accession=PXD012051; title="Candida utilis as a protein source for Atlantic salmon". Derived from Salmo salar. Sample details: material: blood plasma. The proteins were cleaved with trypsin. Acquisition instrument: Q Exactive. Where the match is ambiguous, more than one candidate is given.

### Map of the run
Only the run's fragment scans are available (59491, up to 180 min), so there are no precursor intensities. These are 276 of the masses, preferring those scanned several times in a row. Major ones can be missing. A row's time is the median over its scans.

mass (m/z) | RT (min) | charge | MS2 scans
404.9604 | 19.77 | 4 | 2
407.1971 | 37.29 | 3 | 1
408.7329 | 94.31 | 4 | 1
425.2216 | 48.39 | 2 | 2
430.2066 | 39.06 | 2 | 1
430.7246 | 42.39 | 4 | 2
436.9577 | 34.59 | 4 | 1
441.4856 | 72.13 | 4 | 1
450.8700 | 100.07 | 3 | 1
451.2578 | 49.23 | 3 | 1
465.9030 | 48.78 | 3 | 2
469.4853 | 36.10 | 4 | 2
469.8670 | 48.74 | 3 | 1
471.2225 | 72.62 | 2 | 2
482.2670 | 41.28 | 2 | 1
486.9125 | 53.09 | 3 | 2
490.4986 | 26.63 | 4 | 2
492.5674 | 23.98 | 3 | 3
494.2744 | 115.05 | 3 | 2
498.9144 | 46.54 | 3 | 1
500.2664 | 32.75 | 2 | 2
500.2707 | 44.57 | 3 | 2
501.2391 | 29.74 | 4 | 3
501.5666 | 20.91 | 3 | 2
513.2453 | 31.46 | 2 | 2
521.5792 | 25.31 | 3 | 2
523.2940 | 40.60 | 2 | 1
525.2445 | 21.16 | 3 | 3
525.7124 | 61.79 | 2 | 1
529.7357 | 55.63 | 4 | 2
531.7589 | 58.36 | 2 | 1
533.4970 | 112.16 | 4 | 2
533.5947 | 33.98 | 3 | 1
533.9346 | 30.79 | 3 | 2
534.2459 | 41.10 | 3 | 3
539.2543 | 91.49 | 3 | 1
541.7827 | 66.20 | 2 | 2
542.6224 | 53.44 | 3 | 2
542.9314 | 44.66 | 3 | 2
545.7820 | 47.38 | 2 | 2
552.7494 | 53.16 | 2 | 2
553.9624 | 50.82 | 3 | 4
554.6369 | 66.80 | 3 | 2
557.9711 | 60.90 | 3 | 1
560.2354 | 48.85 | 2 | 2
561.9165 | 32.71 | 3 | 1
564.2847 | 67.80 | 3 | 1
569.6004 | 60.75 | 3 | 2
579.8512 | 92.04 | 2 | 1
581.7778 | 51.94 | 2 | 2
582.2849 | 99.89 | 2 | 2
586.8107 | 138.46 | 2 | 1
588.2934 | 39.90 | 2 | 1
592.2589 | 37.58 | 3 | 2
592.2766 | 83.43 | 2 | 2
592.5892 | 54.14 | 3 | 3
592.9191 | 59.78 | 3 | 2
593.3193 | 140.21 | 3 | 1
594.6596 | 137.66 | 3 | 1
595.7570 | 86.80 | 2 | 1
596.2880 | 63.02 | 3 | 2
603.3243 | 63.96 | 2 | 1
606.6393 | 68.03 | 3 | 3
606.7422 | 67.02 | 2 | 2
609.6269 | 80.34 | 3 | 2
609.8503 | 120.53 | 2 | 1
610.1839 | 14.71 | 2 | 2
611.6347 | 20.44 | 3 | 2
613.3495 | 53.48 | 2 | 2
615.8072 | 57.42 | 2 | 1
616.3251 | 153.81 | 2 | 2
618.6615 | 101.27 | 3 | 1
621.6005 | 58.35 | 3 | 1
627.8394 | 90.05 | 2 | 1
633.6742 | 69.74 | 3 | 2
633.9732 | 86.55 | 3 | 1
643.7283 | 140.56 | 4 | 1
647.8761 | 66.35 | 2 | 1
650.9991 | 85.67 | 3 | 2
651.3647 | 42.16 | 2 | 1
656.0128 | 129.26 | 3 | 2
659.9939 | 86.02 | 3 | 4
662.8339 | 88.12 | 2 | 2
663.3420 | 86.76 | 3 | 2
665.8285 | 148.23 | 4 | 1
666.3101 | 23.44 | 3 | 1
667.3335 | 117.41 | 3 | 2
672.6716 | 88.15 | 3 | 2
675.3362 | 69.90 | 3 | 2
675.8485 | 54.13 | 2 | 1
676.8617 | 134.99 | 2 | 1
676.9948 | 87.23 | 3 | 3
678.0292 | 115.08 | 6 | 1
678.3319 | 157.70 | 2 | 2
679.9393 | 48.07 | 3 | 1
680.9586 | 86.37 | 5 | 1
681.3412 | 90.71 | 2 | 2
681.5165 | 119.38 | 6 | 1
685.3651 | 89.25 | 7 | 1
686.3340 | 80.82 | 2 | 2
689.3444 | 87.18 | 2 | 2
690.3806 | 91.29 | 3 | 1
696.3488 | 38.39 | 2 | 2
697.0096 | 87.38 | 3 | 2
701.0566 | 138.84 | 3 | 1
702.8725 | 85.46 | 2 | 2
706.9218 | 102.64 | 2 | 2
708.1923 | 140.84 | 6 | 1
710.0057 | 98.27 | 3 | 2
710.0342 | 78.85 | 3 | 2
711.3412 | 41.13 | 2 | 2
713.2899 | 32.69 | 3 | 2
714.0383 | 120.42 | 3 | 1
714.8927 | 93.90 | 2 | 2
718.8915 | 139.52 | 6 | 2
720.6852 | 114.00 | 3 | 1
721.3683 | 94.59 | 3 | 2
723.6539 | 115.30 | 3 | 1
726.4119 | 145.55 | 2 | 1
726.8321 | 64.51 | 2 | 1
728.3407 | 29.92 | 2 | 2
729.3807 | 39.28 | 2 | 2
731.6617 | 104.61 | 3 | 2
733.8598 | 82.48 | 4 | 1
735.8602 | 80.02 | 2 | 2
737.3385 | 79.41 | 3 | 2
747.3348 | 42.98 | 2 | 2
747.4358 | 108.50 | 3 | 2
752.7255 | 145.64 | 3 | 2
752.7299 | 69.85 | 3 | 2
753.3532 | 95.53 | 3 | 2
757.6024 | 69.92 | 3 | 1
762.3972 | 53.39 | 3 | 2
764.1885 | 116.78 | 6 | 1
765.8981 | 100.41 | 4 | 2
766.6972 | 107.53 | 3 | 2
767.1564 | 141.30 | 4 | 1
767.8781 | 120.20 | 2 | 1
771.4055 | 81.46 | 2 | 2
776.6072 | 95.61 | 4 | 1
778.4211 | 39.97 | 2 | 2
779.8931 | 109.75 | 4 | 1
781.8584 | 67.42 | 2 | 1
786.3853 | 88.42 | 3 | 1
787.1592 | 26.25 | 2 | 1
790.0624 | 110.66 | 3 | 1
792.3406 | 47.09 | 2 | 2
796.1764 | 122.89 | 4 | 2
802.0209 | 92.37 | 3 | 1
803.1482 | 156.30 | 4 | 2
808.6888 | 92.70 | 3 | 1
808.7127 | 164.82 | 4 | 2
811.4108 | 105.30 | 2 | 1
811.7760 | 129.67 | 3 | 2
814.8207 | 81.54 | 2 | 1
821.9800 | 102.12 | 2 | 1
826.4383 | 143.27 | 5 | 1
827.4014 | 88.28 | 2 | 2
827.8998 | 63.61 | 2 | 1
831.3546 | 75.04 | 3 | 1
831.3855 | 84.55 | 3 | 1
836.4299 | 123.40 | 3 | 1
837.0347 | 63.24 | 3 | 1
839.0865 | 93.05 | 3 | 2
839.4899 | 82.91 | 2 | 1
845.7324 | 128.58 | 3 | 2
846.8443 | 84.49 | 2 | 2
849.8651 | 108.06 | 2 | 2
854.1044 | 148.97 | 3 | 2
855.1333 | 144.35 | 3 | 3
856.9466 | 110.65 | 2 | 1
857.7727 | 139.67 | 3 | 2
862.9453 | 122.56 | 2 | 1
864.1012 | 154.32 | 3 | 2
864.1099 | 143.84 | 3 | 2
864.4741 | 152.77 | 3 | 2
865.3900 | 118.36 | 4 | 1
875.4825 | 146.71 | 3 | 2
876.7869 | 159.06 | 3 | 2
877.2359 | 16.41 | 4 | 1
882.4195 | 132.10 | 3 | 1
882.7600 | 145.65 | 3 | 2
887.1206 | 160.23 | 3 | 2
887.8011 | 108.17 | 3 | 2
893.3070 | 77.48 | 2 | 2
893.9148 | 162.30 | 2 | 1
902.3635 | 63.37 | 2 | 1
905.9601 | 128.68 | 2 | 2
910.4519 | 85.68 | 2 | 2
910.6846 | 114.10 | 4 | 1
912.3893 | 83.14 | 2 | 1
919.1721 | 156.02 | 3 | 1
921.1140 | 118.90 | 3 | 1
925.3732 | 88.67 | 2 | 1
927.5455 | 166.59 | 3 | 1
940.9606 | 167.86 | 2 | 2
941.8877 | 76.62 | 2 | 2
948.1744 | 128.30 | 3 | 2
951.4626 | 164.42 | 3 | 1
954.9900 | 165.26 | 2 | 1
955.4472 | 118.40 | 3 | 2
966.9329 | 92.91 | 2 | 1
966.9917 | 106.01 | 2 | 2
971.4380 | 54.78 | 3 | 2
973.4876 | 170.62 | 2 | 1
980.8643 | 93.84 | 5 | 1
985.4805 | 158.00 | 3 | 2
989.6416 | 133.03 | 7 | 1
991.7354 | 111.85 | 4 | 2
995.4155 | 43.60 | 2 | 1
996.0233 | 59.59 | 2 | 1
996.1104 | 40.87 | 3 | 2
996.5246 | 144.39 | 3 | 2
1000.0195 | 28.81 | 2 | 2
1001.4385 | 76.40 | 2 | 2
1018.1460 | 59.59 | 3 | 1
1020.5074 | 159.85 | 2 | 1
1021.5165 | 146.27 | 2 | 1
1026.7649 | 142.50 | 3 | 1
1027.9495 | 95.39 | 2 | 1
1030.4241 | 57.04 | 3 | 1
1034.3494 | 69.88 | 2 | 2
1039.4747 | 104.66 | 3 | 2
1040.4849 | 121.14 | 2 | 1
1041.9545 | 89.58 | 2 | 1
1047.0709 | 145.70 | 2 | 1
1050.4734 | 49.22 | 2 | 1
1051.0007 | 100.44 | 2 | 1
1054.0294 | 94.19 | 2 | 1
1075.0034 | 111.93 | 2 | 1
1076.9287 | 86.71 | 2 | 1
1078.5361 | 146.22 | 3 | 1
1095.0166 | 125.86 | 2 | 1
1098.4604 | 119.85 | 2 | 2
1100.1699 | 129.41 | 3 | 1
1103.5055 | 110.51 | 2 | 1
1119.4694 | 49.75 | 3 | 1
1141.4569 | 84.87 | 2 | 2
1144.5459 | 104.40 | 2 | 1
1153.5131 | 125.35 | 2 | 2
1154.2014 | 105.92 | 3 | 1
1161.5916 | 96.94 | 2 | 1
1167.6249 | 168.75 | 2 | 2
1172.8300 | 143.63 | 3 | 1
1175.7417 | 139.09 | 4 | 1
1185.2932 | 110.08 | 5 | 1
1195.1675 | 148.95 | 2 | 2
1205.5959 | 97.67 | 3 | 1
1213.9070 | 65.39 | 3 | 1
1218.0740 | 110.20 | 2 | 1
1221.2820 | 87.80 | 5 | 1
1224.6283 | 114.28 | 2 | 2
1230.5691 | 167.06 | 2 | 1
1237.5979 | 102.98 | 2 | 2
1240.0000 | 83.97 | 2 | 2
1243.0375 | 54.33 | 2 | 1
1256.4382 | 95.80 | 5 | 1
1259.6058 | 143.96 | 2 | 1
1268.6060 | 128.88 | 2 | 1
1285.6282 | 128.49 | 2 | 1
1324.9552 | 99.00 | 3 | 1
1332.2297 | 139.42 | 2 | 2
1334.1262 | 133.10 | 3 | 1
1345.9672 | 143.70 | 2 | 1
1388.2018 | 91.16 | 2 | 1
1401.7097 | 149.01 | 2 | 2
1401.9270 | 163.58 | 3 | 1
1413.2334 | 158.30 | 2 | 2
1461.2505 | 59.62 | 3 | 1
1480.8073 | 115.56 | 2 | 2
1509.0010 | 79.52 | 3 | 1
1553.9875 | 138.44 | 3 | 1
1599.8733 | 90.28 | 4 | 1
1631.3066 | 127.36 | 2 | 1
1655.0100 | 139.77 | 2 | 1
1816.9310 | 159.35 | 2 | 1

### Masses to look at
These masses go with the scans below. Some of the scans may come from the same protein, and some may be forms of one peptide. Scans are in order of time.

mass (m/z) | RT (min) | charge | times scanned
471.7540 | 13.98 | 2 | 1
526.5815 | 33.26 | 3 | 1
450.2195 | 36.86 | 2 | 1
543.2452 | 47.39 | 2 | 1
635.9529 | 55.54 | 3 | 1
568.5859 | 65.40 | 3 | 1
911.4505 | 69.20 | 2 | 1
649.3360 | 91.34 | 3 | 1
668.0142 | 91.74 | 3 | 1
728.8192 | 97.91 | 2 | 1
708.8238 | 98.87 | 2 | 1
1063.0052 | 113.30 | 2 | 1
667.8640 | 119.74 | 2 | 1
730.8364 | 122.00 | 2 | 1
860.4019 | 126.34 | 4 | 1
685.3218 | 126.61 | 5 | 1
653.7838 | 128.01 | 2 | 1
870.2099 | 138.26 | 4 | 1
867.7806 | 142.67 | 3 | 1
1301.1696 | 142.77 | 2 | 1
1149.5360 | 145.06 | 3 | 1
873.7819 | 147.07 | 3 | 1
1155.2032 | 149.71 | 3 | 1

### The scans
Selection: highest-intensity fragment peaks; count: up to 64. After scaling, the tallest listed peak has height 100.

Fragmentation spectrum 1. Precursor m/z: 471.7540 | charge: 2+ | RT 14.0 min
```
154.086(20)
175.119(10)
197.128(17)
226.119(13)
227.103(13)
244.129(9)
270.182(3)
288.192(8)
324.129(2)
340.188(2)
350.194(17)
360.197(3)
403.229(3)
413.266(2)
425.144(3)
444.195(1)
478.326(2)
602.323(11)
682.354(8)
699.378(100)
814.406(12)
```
Match: KDPELANR - 99%
From: Serotransferrin-1 (tf1, P80426) (or a close relative)
Marked peaks: y1 at 175.119, b2-H2O at 226.119, b2-NH3 at 227.103, b2 at 244.129, int PEL at 340.188, y6++ at 350.194, y3 at 360.197, y5 at 602.323, y6-NH3 at 682.354, y6 at 699.378, y7 at 814.406

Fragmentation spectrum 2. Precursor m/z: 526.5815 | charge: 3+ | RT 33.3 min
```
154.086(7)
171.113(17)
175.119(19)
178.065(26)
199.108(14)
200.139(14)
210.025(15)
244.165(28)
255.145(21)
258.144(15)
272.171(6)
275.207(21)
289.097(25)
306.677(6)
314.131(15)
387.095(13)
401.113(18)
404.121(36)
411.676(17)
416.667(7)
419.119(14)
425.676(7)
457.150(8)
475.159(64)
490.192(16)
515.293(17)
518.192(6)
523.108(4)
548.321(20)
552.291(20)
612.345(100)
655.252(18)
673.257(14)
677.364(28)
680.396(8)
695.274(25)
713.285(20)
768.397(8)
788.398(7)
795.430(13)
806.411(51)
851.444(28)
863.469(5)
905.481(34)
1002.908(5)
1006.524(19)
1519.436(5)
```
Match: C[Carbamidomethyl]QDAPTVEEC[Carbamidomethyl]IKK - 99%
From: Serotransferrin-1 (tf1, P80426) (or a close relative)
Marked peaks: int PT-CO at 171.113, int PT at 199.108, y2 at 275.207, b2 at 289.097, b3-NH3 at 387.095, int EEC[Carbamidomethyl]-H2O at 401.113, b3 at 404.121, int EEC[Carbamidomethyl] at 419.119, b4-H2O at 457.150, b4 at 475.159, int VEEC[Carbamidomethyl] at 518.192, y4 at 548.321, y9++ at 552.291, b6-H2O at 655.252, b6 at 673.257, y5 at 677.364, y6-H2O at 788.398, y6 at 806.411, y7 at 905.481, y8 at 1006.524

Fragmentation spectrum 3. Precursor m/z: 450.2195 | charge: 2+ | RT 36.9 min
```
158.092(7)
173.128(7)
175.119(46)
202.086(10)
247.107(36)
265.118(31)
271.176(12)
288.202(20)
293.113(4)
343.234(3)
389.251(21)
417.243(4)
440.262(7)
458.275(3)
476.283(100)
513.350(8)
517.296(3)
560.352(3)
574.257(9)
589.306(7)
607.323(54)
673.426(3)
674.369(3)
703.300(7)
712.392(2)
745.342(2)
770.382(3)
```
Match: EYMSTIR - 99%
From: Serotransferrin-1 (tf1, P80426) (or a close relative)
Marked peaks: y1-NH3 at 158.092, y1 at 175.119, a2 at 265.118, y2-NH3 at 271.176, y2 at 288.202, b2 at 293.113, y3 at 389.251, y4-H2O at 458.275, y4 at 476.283, y5-H2O at 589.306, y5 at 607.323, y6 at 770.382

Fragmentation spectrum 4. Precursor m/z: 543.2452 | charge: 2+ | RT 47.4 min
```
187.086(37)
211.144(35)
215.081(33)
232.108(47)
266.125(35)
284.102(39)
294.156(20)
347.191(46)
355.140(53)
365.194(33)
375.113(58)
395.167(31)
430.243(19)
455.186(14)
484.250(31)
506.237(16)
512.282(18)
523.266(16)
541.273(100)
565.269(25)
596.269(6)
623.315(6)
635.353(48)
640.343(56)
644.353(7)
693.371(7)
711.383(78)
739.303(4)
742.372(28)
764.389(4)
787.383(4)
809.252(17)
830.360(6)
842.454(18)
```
Match: [Formyl]-WC[Carbamidomethyl]AVGHAEK - 90%
From: Serotransferrin-1 (tf1, P80426) (or a close relative)
Marked peaks: a1 at 187.086, b1 at 215.081, int GHA at 266.125, int VGH at 294.156, y3 at 347.191, int AVGH at 365.194, b2 at 375.113, int GHAE at 395.167, y4 at 484.250, y5-H2O at 523.266, y5 at 541.273, y6-NH3 at 623.315, y6 at 640.343, y7-H2O at 693.371, y7 at 711.383, b6 at 739.303

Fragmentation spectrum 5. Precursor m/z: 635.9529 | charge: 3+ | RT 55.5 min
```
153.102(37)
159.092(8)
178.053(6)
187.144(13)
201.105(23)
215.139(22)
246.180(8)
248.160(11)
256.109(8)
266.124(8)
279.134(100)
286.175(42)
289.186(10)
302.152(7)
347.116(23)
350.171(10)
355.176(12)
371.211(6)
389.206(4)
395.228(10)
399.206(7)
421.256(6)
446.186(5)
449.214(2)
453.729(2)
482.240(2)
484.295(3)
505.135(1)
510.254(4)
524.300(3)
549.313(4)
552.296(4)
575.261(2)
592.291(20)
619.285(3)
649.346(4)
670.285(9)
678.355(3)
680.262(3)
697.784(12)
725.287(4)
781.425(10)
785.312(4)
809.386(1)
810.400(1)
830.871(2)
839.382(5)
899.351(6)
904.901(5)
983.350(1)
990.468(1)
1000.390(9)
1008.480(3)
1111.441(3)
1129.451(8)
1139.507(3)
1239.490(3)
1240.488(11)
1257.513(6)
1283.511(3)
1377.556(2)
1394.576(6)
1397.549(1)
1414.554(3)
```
Match: PMGLIHQETNDC[Carbamidomethyl]DFTK - 99%
From: Serotransferrin-1 (tf1, P80426) (or a close relative)
Marked peaks: a2 at 201.105, y2 at 248.160, int MGL at 302.152, a4 at 371.211, b7++ at 389.206, y3 at 395.228, b4 at 399.206, int GLIH at 421.256, b8++ at 453.729, int NDC[Carbamidomethyl]D at 505.135, y4 at 510.254, b6 at 649.346, y5 at 670.285, y11++ at 697.784, y6 at 785.312, y14-NH3++ at 830.871, y14++ at 839.382, y7 at 899.351, y15++ at 904.901, b9-NH3 at 990.468, y8 at 1000.390, y9-H2O at 1111.441, y9 at 1129.451, y10-H2O at 1239.490, y10-NH3 at 1240.488, y10 at 1257.513, y11 at 1394.576

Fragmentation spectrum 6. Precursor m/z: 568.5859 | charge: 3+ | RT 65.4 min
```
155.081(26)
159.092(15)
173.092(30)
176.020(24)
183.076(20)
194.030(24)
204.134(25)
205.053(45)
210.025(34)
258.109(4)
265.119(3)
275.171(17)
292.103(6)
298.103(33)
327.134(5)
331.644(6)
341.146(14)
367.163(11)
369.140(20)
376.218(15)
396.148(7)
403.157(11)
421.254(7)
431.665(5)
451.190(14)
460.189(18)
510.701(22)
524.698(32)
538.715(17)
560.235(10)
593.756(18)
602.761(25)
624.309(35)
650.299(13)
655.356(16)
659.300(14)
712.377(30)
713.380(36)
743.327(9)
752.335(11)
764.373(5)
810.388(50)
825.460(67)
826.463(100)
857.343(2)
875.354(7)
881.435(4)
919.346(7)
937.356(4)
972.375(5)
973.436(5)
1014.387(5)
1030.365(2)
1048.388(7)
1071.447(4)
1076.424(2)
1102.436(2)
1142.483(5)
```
Match: EADAIAVDGGEVYTAGK + a calcium ion in place of two protons (+37.947 Da) (site open) - 90%
From: Serotransferrin-1 (tf1, P80426) (or a close relative)
Marked peaks: a2 at 173.092, b2-H2O at 183.076, y2 at 204.134, int ADA at 258.109, y3 at 275.171, b3-H2O at 298.103, b4-H2O at 369.140, y4 at 376.218, y12-H2O++ at 593.756, y12++ at 602.761, y13-H2O++ at 650.299, y13++ at 659.300, y15-H2O++ at 743.327, y15++ at 752.335, y9 at 881.435, b10-H2O at 919.346, b10 at 937.356, b11-H2O at 1048.388

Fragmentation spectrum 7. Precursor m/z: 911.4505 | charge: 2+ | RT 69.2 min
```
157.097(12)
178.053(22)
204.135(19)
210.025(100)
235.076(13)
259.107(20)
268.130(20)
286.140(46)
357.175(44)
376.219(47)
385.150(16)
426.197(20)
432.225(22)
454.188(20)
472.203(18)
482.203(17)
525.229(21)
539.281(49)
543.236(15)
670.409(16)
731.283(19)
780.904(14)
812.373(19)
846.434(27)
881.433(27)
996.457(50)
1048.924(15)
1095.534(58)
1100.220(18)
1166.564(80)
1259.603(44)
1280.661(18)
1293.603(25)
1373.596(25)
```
Match: [Formyl]-KEADAIAVDGGEVYTAGK - 45%; K[Formyl]EADAIAVDGGEVYTAGK - 40%
Same sequence; the site is what is uncertain.
From: Serotransferrin-1 (tf1, P80426) (or a close relative)
Marked peaks under the best match: b1 at 157.097, y2 at 204.135, b2-H2O at 268.130, b2 at 286.140, b3 at 357.175, y4 at 376.219, b4-H2O at 454.188, b4 at 472.203, b5-H2O at 525.229, y5 at 539.281, b5 at 543.236, y9 at 881.433, y10 at 996.457, y11 at 1095.534, y12 at 1166.564

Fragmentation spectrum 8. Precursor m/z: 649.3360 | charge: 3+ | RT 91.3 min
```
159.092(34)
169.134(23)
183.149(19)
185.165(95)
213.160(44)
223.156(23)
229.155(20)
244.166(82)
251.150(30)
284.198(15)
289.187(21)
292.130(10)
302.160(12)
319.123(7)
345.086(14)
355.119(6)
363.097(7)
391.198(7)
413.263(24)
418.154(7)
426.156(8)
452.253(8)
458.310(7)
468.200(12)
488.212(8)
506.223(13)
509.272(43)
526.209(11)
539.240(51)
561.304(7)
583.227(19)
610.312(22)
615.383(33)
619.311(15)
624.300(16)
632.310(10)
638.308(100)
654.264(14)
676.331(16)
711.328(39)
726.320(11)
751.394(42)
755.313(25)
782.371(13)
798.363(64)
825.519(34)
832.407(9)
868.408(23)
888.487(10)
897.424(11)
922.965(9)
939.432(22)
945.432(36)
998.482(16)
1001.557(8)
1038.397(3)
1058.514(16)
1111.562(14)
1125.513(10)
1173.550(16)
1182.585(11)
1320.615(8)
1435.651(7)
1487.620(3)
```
Match: LVAVKDFN[Deamidated]LFSSDGYAAK - 98%
From: Serotransferrin-1 (tf1, P80426) (or a close relative)
Marked peaks: a2 at 185.165, b2 at 213.160, b3 at 284.198, y3 at 289.187, int GYA at 292.130, int KDF at 391.198, y4 at 452.253, int KDFN[Deamidated] at 506.223, y5 at 509.272, y6 at 624.300, y7 at 711.328, y14++ at 782.371, y8 at 798.363, b8 at 888.487, y9 at 945.432, b9 at 1001.557, y10 at 1058.514, y11 at 1173.550, y12 at 1320.615, y13 at 1435.651

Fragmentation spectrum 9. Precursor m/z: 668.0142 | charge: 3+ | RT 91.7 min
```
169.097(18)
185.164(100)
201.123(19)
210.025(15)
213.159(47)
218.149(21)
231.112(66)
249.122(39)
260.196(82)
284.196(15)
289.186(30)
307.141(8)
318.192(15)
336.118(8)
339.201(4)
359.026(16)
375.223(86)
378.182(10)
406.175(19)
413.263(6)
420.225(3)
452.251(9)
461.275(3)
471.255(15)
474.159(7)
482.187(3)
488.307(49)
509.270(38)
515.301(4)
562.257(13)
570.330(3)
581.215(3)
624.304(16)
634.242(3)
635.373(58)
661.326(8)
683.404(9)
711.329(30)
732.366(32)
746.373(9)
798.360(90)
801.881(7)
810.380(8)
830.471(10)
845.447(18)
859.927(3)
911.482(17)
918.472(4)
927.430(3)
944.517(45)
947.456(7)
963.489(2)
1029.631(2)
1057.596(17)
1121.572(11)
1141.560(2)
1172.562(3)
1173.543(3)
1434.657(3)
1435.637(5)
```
Compared with scan 8, the neutral mass is about 56.03 Da heavier. Shared peaks include scan 8's b2, b3, y3, y4, y5, y6, y7 and y8. Shifted by that mass, divided by the ion's charge: scan 8's b8 to 944.517, b9 to 1057.596, y14++ to 810.380.
Match: LVAVK[Carbamidomethyl]DFNLFSSDGYAAK - 75%
From: Serotransferrin-1 (tf1, P80426) (or a close relative), if the peptide is right
Marked peaks: a2 at 185.164, y2-NH3 at 201.123, b2 at 213.159, y2 at 218.149, b3 at 284.196, y3 at 289.186, int DGY at 336.118, y4 at 452.251, int AVK[Carbamidomethyl]D at 471.255, y5 at 509.270, int K[Carbamidomethyl]DFN at 562.257, y6 at 624.304, b6 at 683.404, y7 at 711.329, y8 at 798.360, y14-NH3++ at 801.881, y14++ at 810.380, b7 at 830.471, y15++ at 859.927, y9-H2O at 927.430, b8 at 944.517, b9 at 1057.596, y11 at 1172.562, y13 at 1434.657

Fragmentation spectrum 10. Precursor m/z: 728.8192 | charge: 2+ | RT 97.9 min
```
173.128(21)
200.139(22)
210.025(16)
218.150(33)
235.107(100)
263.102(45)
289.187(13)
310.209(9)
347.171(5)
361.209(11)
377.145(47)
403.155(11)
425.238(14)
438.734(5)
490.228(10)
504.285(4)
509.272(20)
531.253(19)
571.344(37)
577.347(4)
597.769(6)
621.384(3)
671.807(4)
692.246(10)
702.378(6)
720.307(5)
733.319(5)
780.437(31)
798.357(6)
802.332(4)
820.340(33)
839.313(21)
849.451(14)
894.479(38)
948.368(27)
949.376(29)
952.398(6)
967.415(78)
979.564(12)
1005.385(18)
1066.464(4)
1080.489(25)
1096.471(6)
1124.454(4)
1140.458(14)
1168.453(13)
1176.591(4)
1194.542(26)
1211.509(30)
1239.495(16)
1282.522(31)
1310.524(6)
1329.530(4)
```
Match: DFNLFSSDGYAAK with a sodium ion in place of a proton (+21.982 Da); the site is not settled - 90%
From: Serotransferrin-1 (tf1, P80426) (or a close relative)
Marked peaks: y2-H2O at 200.139, y2 at 218.150, a2 at 235.107, b2 at 263.102, y3 at 289.187, b3 at 377.145, b4 at 490.228, y5 at 509.272, y11++ at 597.769, precursor-NH3++ at 720.307, y7 at 733.319, y8-H2O at 802.332, y8 at 820.340, b8 at 948.368, b8 isotope at 949.376, y9 at 967.415, b9 at 1005.385, y10 at 1080.489, a10 at 1140.458, b10 at 1168.453, y11 at 1194.542, b11 at 1239.495, b12 at 1310.524

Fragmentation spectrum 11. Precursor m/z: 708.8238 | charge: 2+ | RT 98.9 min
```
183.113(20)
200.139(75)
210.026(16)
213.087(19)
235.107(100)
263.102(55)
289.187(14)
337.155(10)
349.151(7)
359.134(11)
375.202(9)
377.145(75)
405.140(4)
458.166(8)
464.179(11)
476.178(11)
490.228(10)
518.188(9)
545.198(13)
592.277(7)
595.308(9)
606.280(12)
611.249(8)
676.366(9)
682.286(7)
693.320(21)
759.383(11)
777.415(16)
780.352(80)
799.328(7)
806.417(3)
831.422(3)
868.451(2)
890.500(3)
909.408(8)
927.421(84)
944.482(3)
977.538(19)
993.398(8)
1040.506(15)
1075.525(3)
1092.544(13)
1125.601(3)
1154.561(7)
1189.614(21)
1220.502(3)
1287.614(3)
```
Against scan 10, the neutral mass is about 39.99 Da lighter. Recurring here: that scan's b2, b3, b4 and y3. Shifted by that mass: that scan's y7 to 693.320, y8 to 780.352, y9 to 927.421, y10 to 1040.506.
Match: DFNLFSSD[Dehydrated]GYAAK - 85%
From: Serotransferrin-1 (tf1, P80426) (or a close relative)
Marked peaks: y2-H2O at 200.139, a2 at 235.107, b2 at 263.102, y3 at 289.187, a3 at 349.151, b3-H2O at 359.134, int FNL at 375.202, b3 at 377.145, int SD[Dehydrated]GY at 405.140, b4 at 490.228, y7 at 693.320, y8 at 780.352, y9-H2O at 909.408, y9 at 927.421, y10 at 1040.506

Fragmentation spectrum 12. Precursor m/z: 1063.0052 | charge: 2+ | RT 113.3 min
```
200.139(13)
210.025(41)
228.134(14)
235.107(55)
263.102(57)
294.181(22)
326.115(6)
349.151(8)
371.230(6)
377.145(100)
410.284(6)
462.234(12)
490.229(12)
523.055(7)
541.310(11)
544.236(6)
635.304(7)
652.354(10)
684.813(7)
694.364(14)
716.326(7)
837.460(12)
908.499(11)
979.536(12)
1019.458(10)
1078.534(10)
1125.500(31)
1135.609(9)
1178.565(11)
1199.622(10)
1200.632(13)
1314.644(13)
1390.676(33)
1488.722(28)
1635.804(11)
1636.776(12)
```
Relative to scan 10, this peptide measures about 668.37 Da heavier. The peaks in common include scan 10's b2, b3 and b4. Shifted by that mass: scan 10's y8 to 1488.722 (y13 here).
Match: DFNLFSSDGYAAK[Carbamidomethyl]NLMFK - 70%
From: Serotransferrin-1 (tf1, P80426) (or a close relative), if the peptide is right
Marked peaks: int NL-CO at 200.139, int NL at 228.134, a2 at 235.107, b2 at 263.102, y2 at 294.181, a3 at 349.151, b3 at 377.145, a4 at 462.234, b4 at 490.229, y5 at 652.354, y6 at 837.460, y7 at 908.499, y8 at 979.536, y10 at 1199.622, y10 isotope at 1200.632, y11 at 1314.644, y13 at 1488.722

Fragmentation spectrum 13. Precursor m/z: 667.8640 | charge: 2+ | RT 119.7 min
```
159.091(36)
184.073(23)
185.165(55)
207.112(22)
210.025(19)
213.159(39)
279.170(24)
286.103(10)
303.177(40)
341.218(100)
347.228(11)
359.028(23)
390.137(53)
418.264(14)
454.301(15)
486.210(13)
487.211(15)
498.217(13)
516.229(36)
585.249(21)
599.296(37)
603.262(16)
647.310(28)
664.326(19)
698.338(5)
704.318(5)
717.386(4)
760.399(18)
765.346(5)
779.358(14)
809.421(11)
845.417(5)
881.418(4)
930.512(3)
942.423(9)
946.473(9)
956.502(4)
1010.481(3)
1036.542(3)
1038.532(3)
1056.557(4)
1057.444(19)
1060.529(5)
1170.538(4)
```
Match: LVQLPTTTDSFL - 60%
From: Serotransferrin-1 (tf1, P80426) (or a close relative), if the peptide is right
Marked peaks: a2 at 185.165, b2 at 213.159, y2 at 279.170, b3 at 341.218, b4 at 454.301, int PTTTD at 516.229, int PTTTDS at 603.262, y8 at 881.418, b10 at 1056.557

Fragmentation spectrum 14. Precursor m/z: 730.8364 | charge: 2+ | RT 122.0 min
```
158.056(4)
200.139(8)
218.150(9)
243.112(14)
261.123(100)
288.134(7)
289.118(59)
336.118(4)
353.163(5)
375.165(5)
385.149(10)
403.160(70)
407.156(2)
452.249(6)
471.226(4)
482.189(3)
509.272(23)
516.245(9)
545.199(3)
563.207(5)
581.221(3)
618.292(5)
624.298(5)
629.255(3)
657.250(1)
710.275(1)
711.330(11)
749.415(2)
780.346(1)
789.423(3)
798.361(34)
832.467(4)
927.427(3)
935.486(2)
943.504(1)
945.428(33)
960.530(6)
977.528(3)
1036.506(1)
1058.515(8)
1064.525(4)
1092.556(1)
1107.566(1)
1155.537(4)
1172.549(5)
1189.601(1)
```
Relative to scan 8, the neutral mass is about 485.33 Da lighter. The peaks in common include that scan's y4, y5, y6, y7, y8, y9 and y10. Moved by the same mass: that scan's b8 to 403.160 (b3 here).
Match: [Delta:H(2)C(2)]-DFNLFSSDGYAAK - 85%
From: Serotransferrin-1 (tf1, P80426) (or a close relative)
Marked peaks: y2-H2O at 200.139, y2 at 218.150, a2 at 261.123, b2 at 289.118, int DGY at 336.118, a3 at 375.165, b3-H2O at 385.149, b3 at 403.160, int DGYA at 407.156, y4 at 452.249, y5 at 509.272, b4 at 516.245, y6 at 624.298, y7 at 711.330, y8-H2O at 780.346, y8 at 798.361, y9-H2O at 927.427, y9 at 945.428, y10 at 1058.515, y11-NH3 at 1155.537, y11 at 1172.549

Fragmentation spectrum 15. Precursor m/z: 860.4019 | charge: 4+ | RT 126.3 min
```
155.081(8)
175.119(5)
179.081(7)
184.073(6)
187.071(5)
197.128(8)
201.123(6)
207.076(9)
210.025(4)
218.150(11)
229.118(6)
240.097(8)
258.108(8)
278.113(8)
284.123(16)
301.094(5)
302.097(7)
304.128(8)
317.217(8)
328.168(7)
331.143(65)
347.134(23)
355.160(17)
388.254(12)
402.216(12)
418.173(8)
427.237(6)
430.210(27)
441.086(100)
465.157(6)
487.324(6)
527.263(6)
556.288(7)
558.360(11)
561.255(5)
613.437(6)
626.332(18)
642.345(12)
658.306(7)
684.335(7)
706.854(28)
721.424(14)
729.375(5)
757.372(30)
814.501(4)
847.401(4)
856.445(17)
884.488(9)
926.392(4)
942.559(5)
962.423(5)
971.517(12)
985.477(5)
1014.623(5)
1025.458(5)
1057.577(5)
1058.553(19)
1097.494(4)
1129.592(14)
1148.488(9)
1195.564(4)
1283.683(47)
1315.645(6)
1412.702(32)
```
Match: C[Carbamidomethyl]GLVPVMVEQYDADLC[Carbamidomethyl]SAP[Oxidation]GEASSYYAVAVAK isolated at M+2 - 65%; C[Carbamidomethyl]GLVPVM[Oxidation]VEQYDADLC[Carbamidomethyl]SAPGEASSYYAVAVAK isolated at M+2 - 30%
Same sequence; the site is what is uncertain.
From: Serotransferrin-1 (tf1, P80426) (or a close relative)
Marked peaks under the best match: y2-NH3 at 201.123, y2 at 218.150, int GEA-H2O at 240.097, int GEA at 258.108, int DAD at 302.097, y3 at 317.217, int PVM at 328.168, b3 at 331.143, y4 at 388.254, a4 at 402.216, int VPVM at 427.237, b4 at 430.210, y5 at 487.324, b5 at 527.263, y11-H2O++ at 556.288, y6 at 558.360, b6 at 626.332, int PVMVEQ at 684.335, y7 at 721.424, a7 at 729.375, b7 at 757.372, b8 at 856.445, y8 at 884.488, y9 at 971.517, b9 at 985.477, y10 at 1058.553, y11 at 1129.592, y13 at 1315.645

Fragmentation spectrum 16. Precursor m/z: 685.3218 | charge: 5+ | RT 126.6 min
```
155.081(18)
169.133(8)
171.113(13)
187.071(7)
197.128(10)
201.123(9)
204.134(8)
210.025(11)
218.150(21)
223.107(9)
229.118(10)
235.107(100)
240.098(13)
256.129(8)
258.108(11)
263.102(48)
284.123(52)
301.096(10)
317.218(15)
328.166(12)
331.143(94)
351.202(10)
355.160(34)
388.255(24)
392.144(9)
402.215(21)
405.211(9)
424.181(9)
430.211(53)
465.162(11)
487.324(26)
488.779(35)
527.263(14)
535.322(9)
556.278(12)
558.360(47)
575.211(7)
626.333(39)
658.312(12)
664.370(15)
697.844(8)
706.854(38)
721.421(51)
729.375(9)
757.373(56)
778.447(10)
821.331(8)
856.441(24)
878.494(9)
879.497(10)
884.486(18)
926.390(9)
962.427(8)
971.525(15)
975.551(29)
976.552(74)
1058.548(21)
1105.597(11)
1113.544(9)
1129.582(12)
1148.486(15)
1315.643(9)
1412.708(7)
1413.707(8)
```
Match: C[Carbamidomethyl]GLVPVMVEQYDADLC[Carbamidomethyl]SAPGEASSYYAVAVAK isolated at M+2 - 98%
From: Serotransferrin-1 (tf1, P80426) (or a close relative)
Marked peaks: int PG at 155.081, int VP-CO at 169.133, int GL at 171.113, int DA at 187.071, int VP at 197.128, y2-NH3 at 201.123, y2 at 218.150, int VE at 229.118, int YA at 235.107, int EQ-H2O at 240.098, int SAP at 256.129, int EQ at 258.108, int PGE at 284.123, y3 at 317.218, int PVM at 328.166, b3 at 331.143, int APGE at 355.160, y4 at 388.255, a4 at 402.215, int YAVA at 405.211, b4 at 430.211, int YDAD at 465.162, y5 at 487.324, b5 at 527.263, int PVMVE at 556.278, y6 at 558.360, b6 at 626.333, y14-H2O++ at 697.844, y14++ at 706.854, y7 at 721.421, a7 at 729.375, b7 at 757.373, b8 at 856.441, y8 at 884.486, y9 at 971.525, y10 at 1058.548, b10 at 1113.544, y11 at 1129.582, y13 at 1315.643, y14 at 1412.708, y14 isotope at 1413.707

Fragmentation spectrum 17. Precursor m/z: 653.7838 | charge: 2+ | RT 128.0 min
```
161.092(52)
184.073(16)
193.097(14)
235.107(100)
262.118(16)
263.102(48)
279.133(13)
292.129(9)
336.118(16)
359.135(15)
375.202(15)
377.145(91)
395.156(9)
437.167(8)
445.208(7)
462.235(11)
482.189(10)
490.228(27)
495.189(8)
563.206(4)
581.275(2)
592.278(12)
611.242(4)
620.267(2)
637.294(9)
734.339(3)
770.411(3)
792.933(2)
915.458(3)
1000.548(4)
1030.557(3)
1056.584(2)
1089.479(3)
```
Against scan 11, the neutral mass is about 110.08 Da lighter. The peaks in common include scan 11's b2, b3 and b4.
Match: DFNLFSSDGYAA - 80%
From: Serotransferrin-1 (tf1, P80426) (or a close relative), if the peptide is right
Marked peaks: y2 at 161.092, a2 at 235.107, int FN at 262.118, b2 at 263.102, int GYA at 292.129, int DGY at 336.118, b3-H2O at 359.135, int FNL at 375.202, b3 at 377.145, int FSSD at 437.167, a4 at 462.235, b4 at 490.228, b5-NH3 at 620.267, b5 at 637.294

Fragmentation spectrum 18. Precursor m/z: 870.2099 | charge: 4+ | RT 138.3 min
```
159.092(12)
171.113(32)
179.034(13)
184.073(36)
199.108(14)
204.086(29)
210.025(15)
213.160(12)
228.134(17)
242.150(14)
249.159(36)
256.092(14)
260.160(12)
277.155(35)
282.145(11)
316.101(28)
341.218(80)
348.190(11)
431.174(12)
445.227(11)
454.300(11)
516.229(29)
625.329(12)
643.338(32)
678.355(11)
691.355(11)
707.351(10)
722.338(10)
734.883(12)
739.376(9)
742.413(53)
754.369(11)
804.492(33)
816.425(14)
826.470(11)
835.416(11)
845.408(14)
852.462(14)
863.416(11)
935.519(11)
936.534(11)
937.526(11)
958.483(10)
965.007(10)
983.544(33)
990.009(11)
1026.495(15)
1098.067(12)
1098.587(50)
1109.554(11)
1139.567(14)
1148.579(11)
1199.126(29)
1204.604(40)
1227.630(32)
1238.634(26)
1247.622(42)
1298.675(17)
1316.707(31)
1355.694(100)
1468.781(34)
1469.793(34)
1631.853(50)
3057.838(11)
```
Match: DSAQKLVQLPTTTDSFLYLGAEYMSTIRSLK isolated at M+1 - 99%
From: Serotransferrin-1 (tf1, P80426) (or a close relative)
Marked peaks: int LG at 171.113, int PT at 199.108, int LV at 213.160, int VQ at 228.134, int QL at 242.150, int LY-CO at 249.159, b3-H2O at 256.092, int LY at 277.155, int LVQ at 341.218, int SFL at 348.190, int LVQL at 454.300, int PTTTD at 516.229, b6-H2O at 625.329, b6 at 643.338, y12++ at 678.355, y13++ at 734.883, b7 at 742.413, y7 at 804.492, y14++ at 816.425, b8-H2O at 852.462, y8 at 935.519, b9 at 983.544, y17++ at 990.009, y19++ at 1098.067, y9 at 1098.587, y20-H2O++ at 1139.567, y20++ at 1148.579, y21++ at 1199.126, y10 at 1227.630, y22-H2O++ at 1238.634, y22++ at 1247.622, y11 at 1298.675, y12 at 1355.694, y13 at 1468.781, y13 isotope at 1469.793, y14 at 1631.853

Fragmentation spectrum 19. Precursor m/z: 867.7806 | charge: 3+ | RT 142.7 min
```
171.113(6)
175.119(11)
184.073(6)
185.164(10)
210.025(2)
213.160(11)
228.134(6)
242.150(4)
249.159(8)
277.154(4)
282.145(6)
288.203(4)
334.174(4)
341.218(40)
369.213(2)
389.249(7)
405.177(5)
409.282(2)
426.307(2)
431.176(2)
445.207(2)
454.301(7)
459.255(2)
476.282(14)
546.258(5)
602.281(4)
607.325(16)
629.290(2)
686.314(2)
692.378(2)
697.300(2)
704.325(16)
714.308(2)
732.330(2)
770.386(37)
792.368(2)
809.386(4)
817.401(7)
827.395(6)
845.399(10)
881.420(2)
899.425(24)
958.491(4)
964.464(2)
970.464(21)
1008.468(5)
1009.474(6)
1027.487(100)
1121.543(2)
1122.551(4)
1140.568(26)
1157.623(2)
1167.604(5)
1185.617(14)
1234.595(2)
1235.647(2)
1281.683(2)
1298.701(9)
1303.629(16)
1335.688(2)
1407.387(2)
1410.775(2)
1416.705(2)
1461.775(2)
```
Match: LVQLPTTTD[Dehydrated]SFLYLGAEYMSTIR - 45%; LVQLPTTT[Dehydrated]DSFLYLGAEYMSTIR - 10%; LVQLPT[Dehydrated]TTDSFLYLGAEYMSTIR - 10%; LVQLPTT[Dehydrated]TDSFLYLGAEYMSTIR - 10%
Same sequence; the site is what is uncertain.
From: Serotransferrin-1 (tf1, P80426) (or a close relative), if the peptide is right
Marked peaks under the best match: int LG at 171.113, y1 at 175.119, a2 at 185.164, b2 at 213.160, int VQ at 228.134, int QL at 242.150, int LY-CO at 249.159, int LY at 277.154, y2 at 288.203, int YLG at 334.174, b3 at 341.218, y3 at 389.249, a4 at 426.307, int D[Dehydrated]SFL at 445.207, b4 at 454.301, y4-NH3 at 459.255, y4 at 476.282, y5 at 607.325, y6 at 770.386, y14-NH3++ at 817.401, y7-H2O at 881.420, y7 at 899.425, y8 at 970.464, y9-H2O at 1009.474, y9 at 1027.487, y10-H2O at 1122.551, y10 at 1140.568, a11 at 1157.623, b11-H2O at 1167.604, b11 at 1185.617, b12-NH3 at 1281.683, b12 at 1298.701, y11 at 1303.629, y12 at 1416.705, b13 at 1461.775

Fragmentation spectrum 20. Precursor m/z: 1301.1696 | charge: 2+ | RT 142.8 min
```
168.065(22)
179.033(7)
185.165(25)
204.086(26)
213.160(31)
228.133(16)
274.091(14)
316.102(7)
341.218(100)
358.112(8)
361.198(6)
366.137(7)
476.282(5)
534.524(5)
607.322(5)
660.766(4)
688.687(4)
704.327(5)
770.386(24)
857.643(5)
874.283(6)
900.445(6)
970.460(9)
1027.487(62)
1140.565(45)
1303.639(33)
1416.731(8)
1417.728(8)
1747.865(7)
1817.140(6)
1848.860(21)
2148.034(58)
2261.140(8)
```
Relative to scan 3, this peptide measures about 1701.90 Da heavier. Shared peaks include that scan's y4, y5 and y6.
Match: LVQLPTTTD[Dehydrated]SFLYLGAEYMSTIR - 60%; LVQLPTTT[Dehydrated]DSFLYLGAEYMSTIR - 15%; LVQLPTTTDS[Dehydrated]FLYLGAEYMSTIR - 10%
Same sequence; the site is what is uncertain.
From: Serotransferrin-1 (tf1, P80426) (or a close relative)
Marked peaks under the best match: a2 at 185.165, b2 at 213.160, int VQ at 228.133, b3 at 341.218, y4 at 476.282, y5 at 607.322, y6 at 770.386, y8 at 970.460, y9 at 1027.487, y10 at 1140.565, y11 at 1303.639, y12 at 1416.731, y12 isotope at 1417.728, y16 at 1848.860, y19 at 2148.034, y20 at 2261.140

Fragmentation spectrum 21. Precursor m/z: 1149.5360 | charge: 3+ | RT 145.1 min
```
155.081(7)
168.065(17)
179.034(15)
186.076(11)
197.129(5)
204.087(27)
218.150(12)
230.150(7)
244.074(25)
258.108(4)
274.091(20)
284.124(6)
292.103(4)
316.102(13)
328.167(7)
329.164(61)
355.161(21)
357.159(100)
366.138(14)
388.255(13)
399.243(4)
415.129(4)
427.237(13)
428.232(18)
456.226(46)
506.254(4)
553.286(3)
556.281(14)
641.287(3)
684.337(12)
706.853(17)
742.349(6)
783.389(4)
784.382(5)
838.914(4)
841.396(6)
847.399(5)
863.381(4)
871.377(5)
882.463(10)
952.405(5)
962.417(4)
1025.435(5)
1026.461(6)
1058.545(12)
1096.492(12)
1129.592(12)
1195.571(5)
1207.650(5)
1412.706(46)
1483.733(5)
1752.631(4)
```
Match: [Delta:H(2)C(2)]-C[Carbamidomethyl]GLVPVMVEQYDADLC[Carbamidomethyl]SAPGEASSYYAVAVAK - 40%
From: Serotransferrin-1 (tf1, P80426) (or a close relative), if the peptide is right
Marked peaks: int PG at 155.081, int VP at 197.129, y2 at 218.150, b2 at 244.074, int EQ at 258.108, int PGE at 284.124, int PVM at 328.167, a3 at 329.164, int APGE at 355.161, b3 at 357.159, y4 at 388.255, int VPVM at 427.237, a4 at 428.232, b4 at 456.226, b5 at 553.286, int PVMVE at 556.281, int PVMVEQ at 684.337, y14++ at 706.853, b7 at 783.389, b8 at 882.463, y10 at 1058.545, y11 at 1129.592, y14 at 1412.706, y15 at 1483.733

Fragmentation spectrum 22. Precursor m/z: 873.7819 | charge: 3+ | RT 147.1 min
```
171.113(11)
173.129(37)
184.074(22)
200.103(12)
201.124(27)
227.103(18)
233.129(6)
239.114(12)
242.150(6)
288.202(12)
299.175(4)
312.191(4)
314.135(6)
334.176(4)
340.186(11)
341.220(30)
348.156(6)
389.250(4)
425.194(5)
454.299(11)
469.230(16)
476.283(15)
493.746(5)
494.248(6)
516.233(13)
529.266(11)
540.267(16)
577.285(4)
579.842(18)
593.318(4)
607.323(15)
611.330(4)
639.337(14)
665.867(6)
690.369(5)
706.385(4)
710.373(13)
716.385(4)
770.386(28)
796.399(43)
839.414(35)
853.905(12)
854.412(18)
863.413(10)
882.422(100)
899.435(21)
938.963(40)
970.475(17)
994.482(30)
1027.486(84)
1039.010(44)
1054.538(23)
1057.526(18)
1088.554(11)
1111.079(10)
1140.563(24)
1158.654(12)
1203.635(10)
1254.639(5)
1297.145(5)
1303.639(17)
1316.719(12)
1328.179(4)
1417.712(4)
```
Against scan 3, the neutral mass is about 1719.90 Da heavier. The peaks in common include that scan's y2, y3, y4, y5 and y6.
Match: LVQLPTTTDSFLYLGAEYMSTIR - 99%
From: Serotransferrin-1 (tf1, P80426) (or a close relative)
Marked peaks: int LGA at 242.150, y2 at 288.202, int LPT at 312.191, int YLG at 334.176, b3 at 341.220, y3 at 389.250, b4 at 454.299, y4 at 476.283, int PTTTD at 516.233, y5 at 607.323, y6 at 770.386, y7 at 899.435, y8 at 970.475, y9 at 1027.486, y10 at 1140.563, b11 at 1203.635, y11 at 1303.639, b12 at 1316.719

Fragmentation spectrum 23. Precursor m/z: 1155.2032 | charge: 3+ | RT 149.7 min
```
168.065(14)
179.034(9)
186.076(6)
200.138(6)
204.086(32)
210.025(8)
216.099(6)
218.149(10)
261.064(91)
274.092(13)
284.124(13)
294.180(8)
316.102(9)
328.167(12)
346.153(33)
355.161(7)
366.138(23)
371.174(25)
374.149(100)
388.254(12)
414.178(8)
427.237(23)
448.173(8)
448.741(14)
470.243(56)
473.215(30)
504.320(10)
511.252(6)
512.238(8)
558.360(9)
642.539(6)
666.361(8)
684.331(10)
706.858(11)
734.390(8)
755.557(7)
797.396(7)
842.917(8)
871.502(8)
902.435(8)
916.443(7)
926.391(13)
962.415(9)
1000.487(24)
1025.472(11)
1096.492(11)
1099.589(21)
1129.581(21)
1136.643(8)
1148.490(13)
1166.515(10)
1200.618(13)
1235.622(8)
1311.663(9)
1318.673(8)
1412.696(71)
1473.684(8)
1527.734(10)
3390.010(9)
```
Match: [Carbamyl]-C[Carbamidomethyl]GLVPVMVEQYDADLC[Carbamidomethyl]SAPGEASSYYAVAVAK - 40%
From: Serotransferrin-1 (tf1, P80426) (or a close relative), if the peptide is right
Marked peaks: y2-H2O at 200.138, y2 at 218.149, b2 at 261.064, int PGE at 284.124, int PVM at 328.167, a3 at 346.153, int APGE at 355.161, b3 at 374.149, y4 at 388.254, int VPVM at 427.237, b4 at 473.215, y6 at 558.360, y14++ at 706.858, y11 at 1129.581, y14 at 1412.696

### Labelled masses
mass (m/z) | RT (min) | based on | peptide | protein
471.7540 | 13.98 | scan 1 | KDPELANR | tf1 (or a close relative)
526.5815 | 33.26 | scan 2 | C[Carbamidomethyl]QDAPTVEEC[Carbamidomethyl]IKK | tf1 (or a close relative)
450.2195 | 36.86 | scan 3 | EYMSTIR | tf1 (or a close relative)
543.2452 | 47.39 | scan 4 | [Formyl]-WC[Carbamidomethyl]AVGHAEK | tf1 (or a close relative)
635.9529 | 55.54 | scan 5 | PMGLIHQETNDC[Carbamidomethyl]DFTK | tf1 (or a close relative)
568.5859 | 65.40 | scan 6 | EADAIAVDGGEVYTAGK with a calcium ion in place of two protons (+37.947 Da) (unlocalised) | tf1 (or a close relative)
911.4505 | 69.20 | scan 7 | [Formyl]-KEADAIAVDGGEVYTAGK (site uncertain) | tf1 (or a close relative)
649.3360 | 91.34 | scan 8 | LVAVKDFN[Deamidated]LFSSDGYAAK | tf1 (or a close relative)
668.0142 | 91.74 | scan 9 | LVAVK[Carbamidomethyl]DFNLFSSDGYAAK (uncertain) | tf1 (or a close relative), if the peptide is right
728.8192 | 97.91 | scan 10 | DFNLFSSDGYAAK + a sodium ion in place of a proton (+21.982 Da) (site open) | tf1 (or a close relative)
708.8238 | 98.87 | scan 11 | DFNLFSSD[Dehydrated]GYAAK | tf1 (or a close relative)
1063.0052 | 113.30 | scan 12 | DFNLFSSDGYAAK[Carbamidomethyl]NLMFK (uncertain) | tf1 (or a close relative), if the peptide is right
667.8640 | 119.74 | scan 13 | LVQLPTTTDSFL (uncertain) | tf1 (or a close relative), if the peptide is right
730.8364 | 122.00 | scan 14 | [Delta:H(2)C(2)]-DFNLFSSDGYAAK | tf1 (or a close relative)
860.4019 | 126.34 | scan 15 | C[Carbamidomethyl]GLVPVMVEQYDADLC[Carbamidomethyl]SAP[Oxidation]GEASSYYAVAVAK isolated at M+2 (site uncertain) | tf1 (or a close relative)
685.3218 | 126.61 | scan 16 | C[Carbamidomethyl]GLVPVMVEQYDADLC[Carbamidomethyl]SAPGEASSYYAVAVAK isolated at M+2 | tf1 (or a close relative)
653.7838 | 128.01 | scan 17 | DFNLFSSDGYAA (uncertain) | tf1 (or a close relative), if the peptide is right
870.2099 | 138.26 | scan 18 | DSAQKLVQLPTTTDSFLYLGAEYMSTIRSLK isolated at M+1 | tf1 (or a close relative)
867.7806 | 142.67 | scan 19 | LVQLPTTTD[Dehydrated]SFLYLGAEYMSTIR (only a guess) | tf1 (or a close relative), if the peptide is right
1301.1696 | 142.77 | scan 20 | LVQLPTTTD[Dehydrated]SFLYLGAEYMSTIR (site uncertain) | tf1 (or a close relative)
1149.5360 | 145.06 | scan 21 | [Delta:H(2)C(2)]-C[Carbamidomethyl]GLVPVMVEQYDADLC[Carbamidomethyl]SAPGEASSYYAVAVAK (only a guess) | tf1 (or a close relative), if the peptide is right
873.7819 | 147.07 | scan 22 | LVQLPTTTDSFLYLGAEYMSTIR | tf1 (or a close relative)
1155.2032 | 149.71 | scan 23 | [Carbamyl]-C[Carbamidomethyl]GLVPVMVEQYDADLC[Carbamidomethyl]SAPGEASSYYAVAVAK (only a guess) | tf1 (or a close relative), if the peptide is right

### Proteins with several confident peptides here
- Scans 1, 2, 3, 4, 5, 6, 7, 8, 10, 11, 14, 15, 16, 18, 20 and 22: 12 peptides of Serotransferrin-1 (tf1, P80426). These scans cover residues 263-270, 275-292, 298-328, 342-350, 370-382, 386-435 and 464-479 of its 690 residues. Each could also come from a close relative. Scans 9, 12, 13, 17, 19, 21 and 23 may belong here too.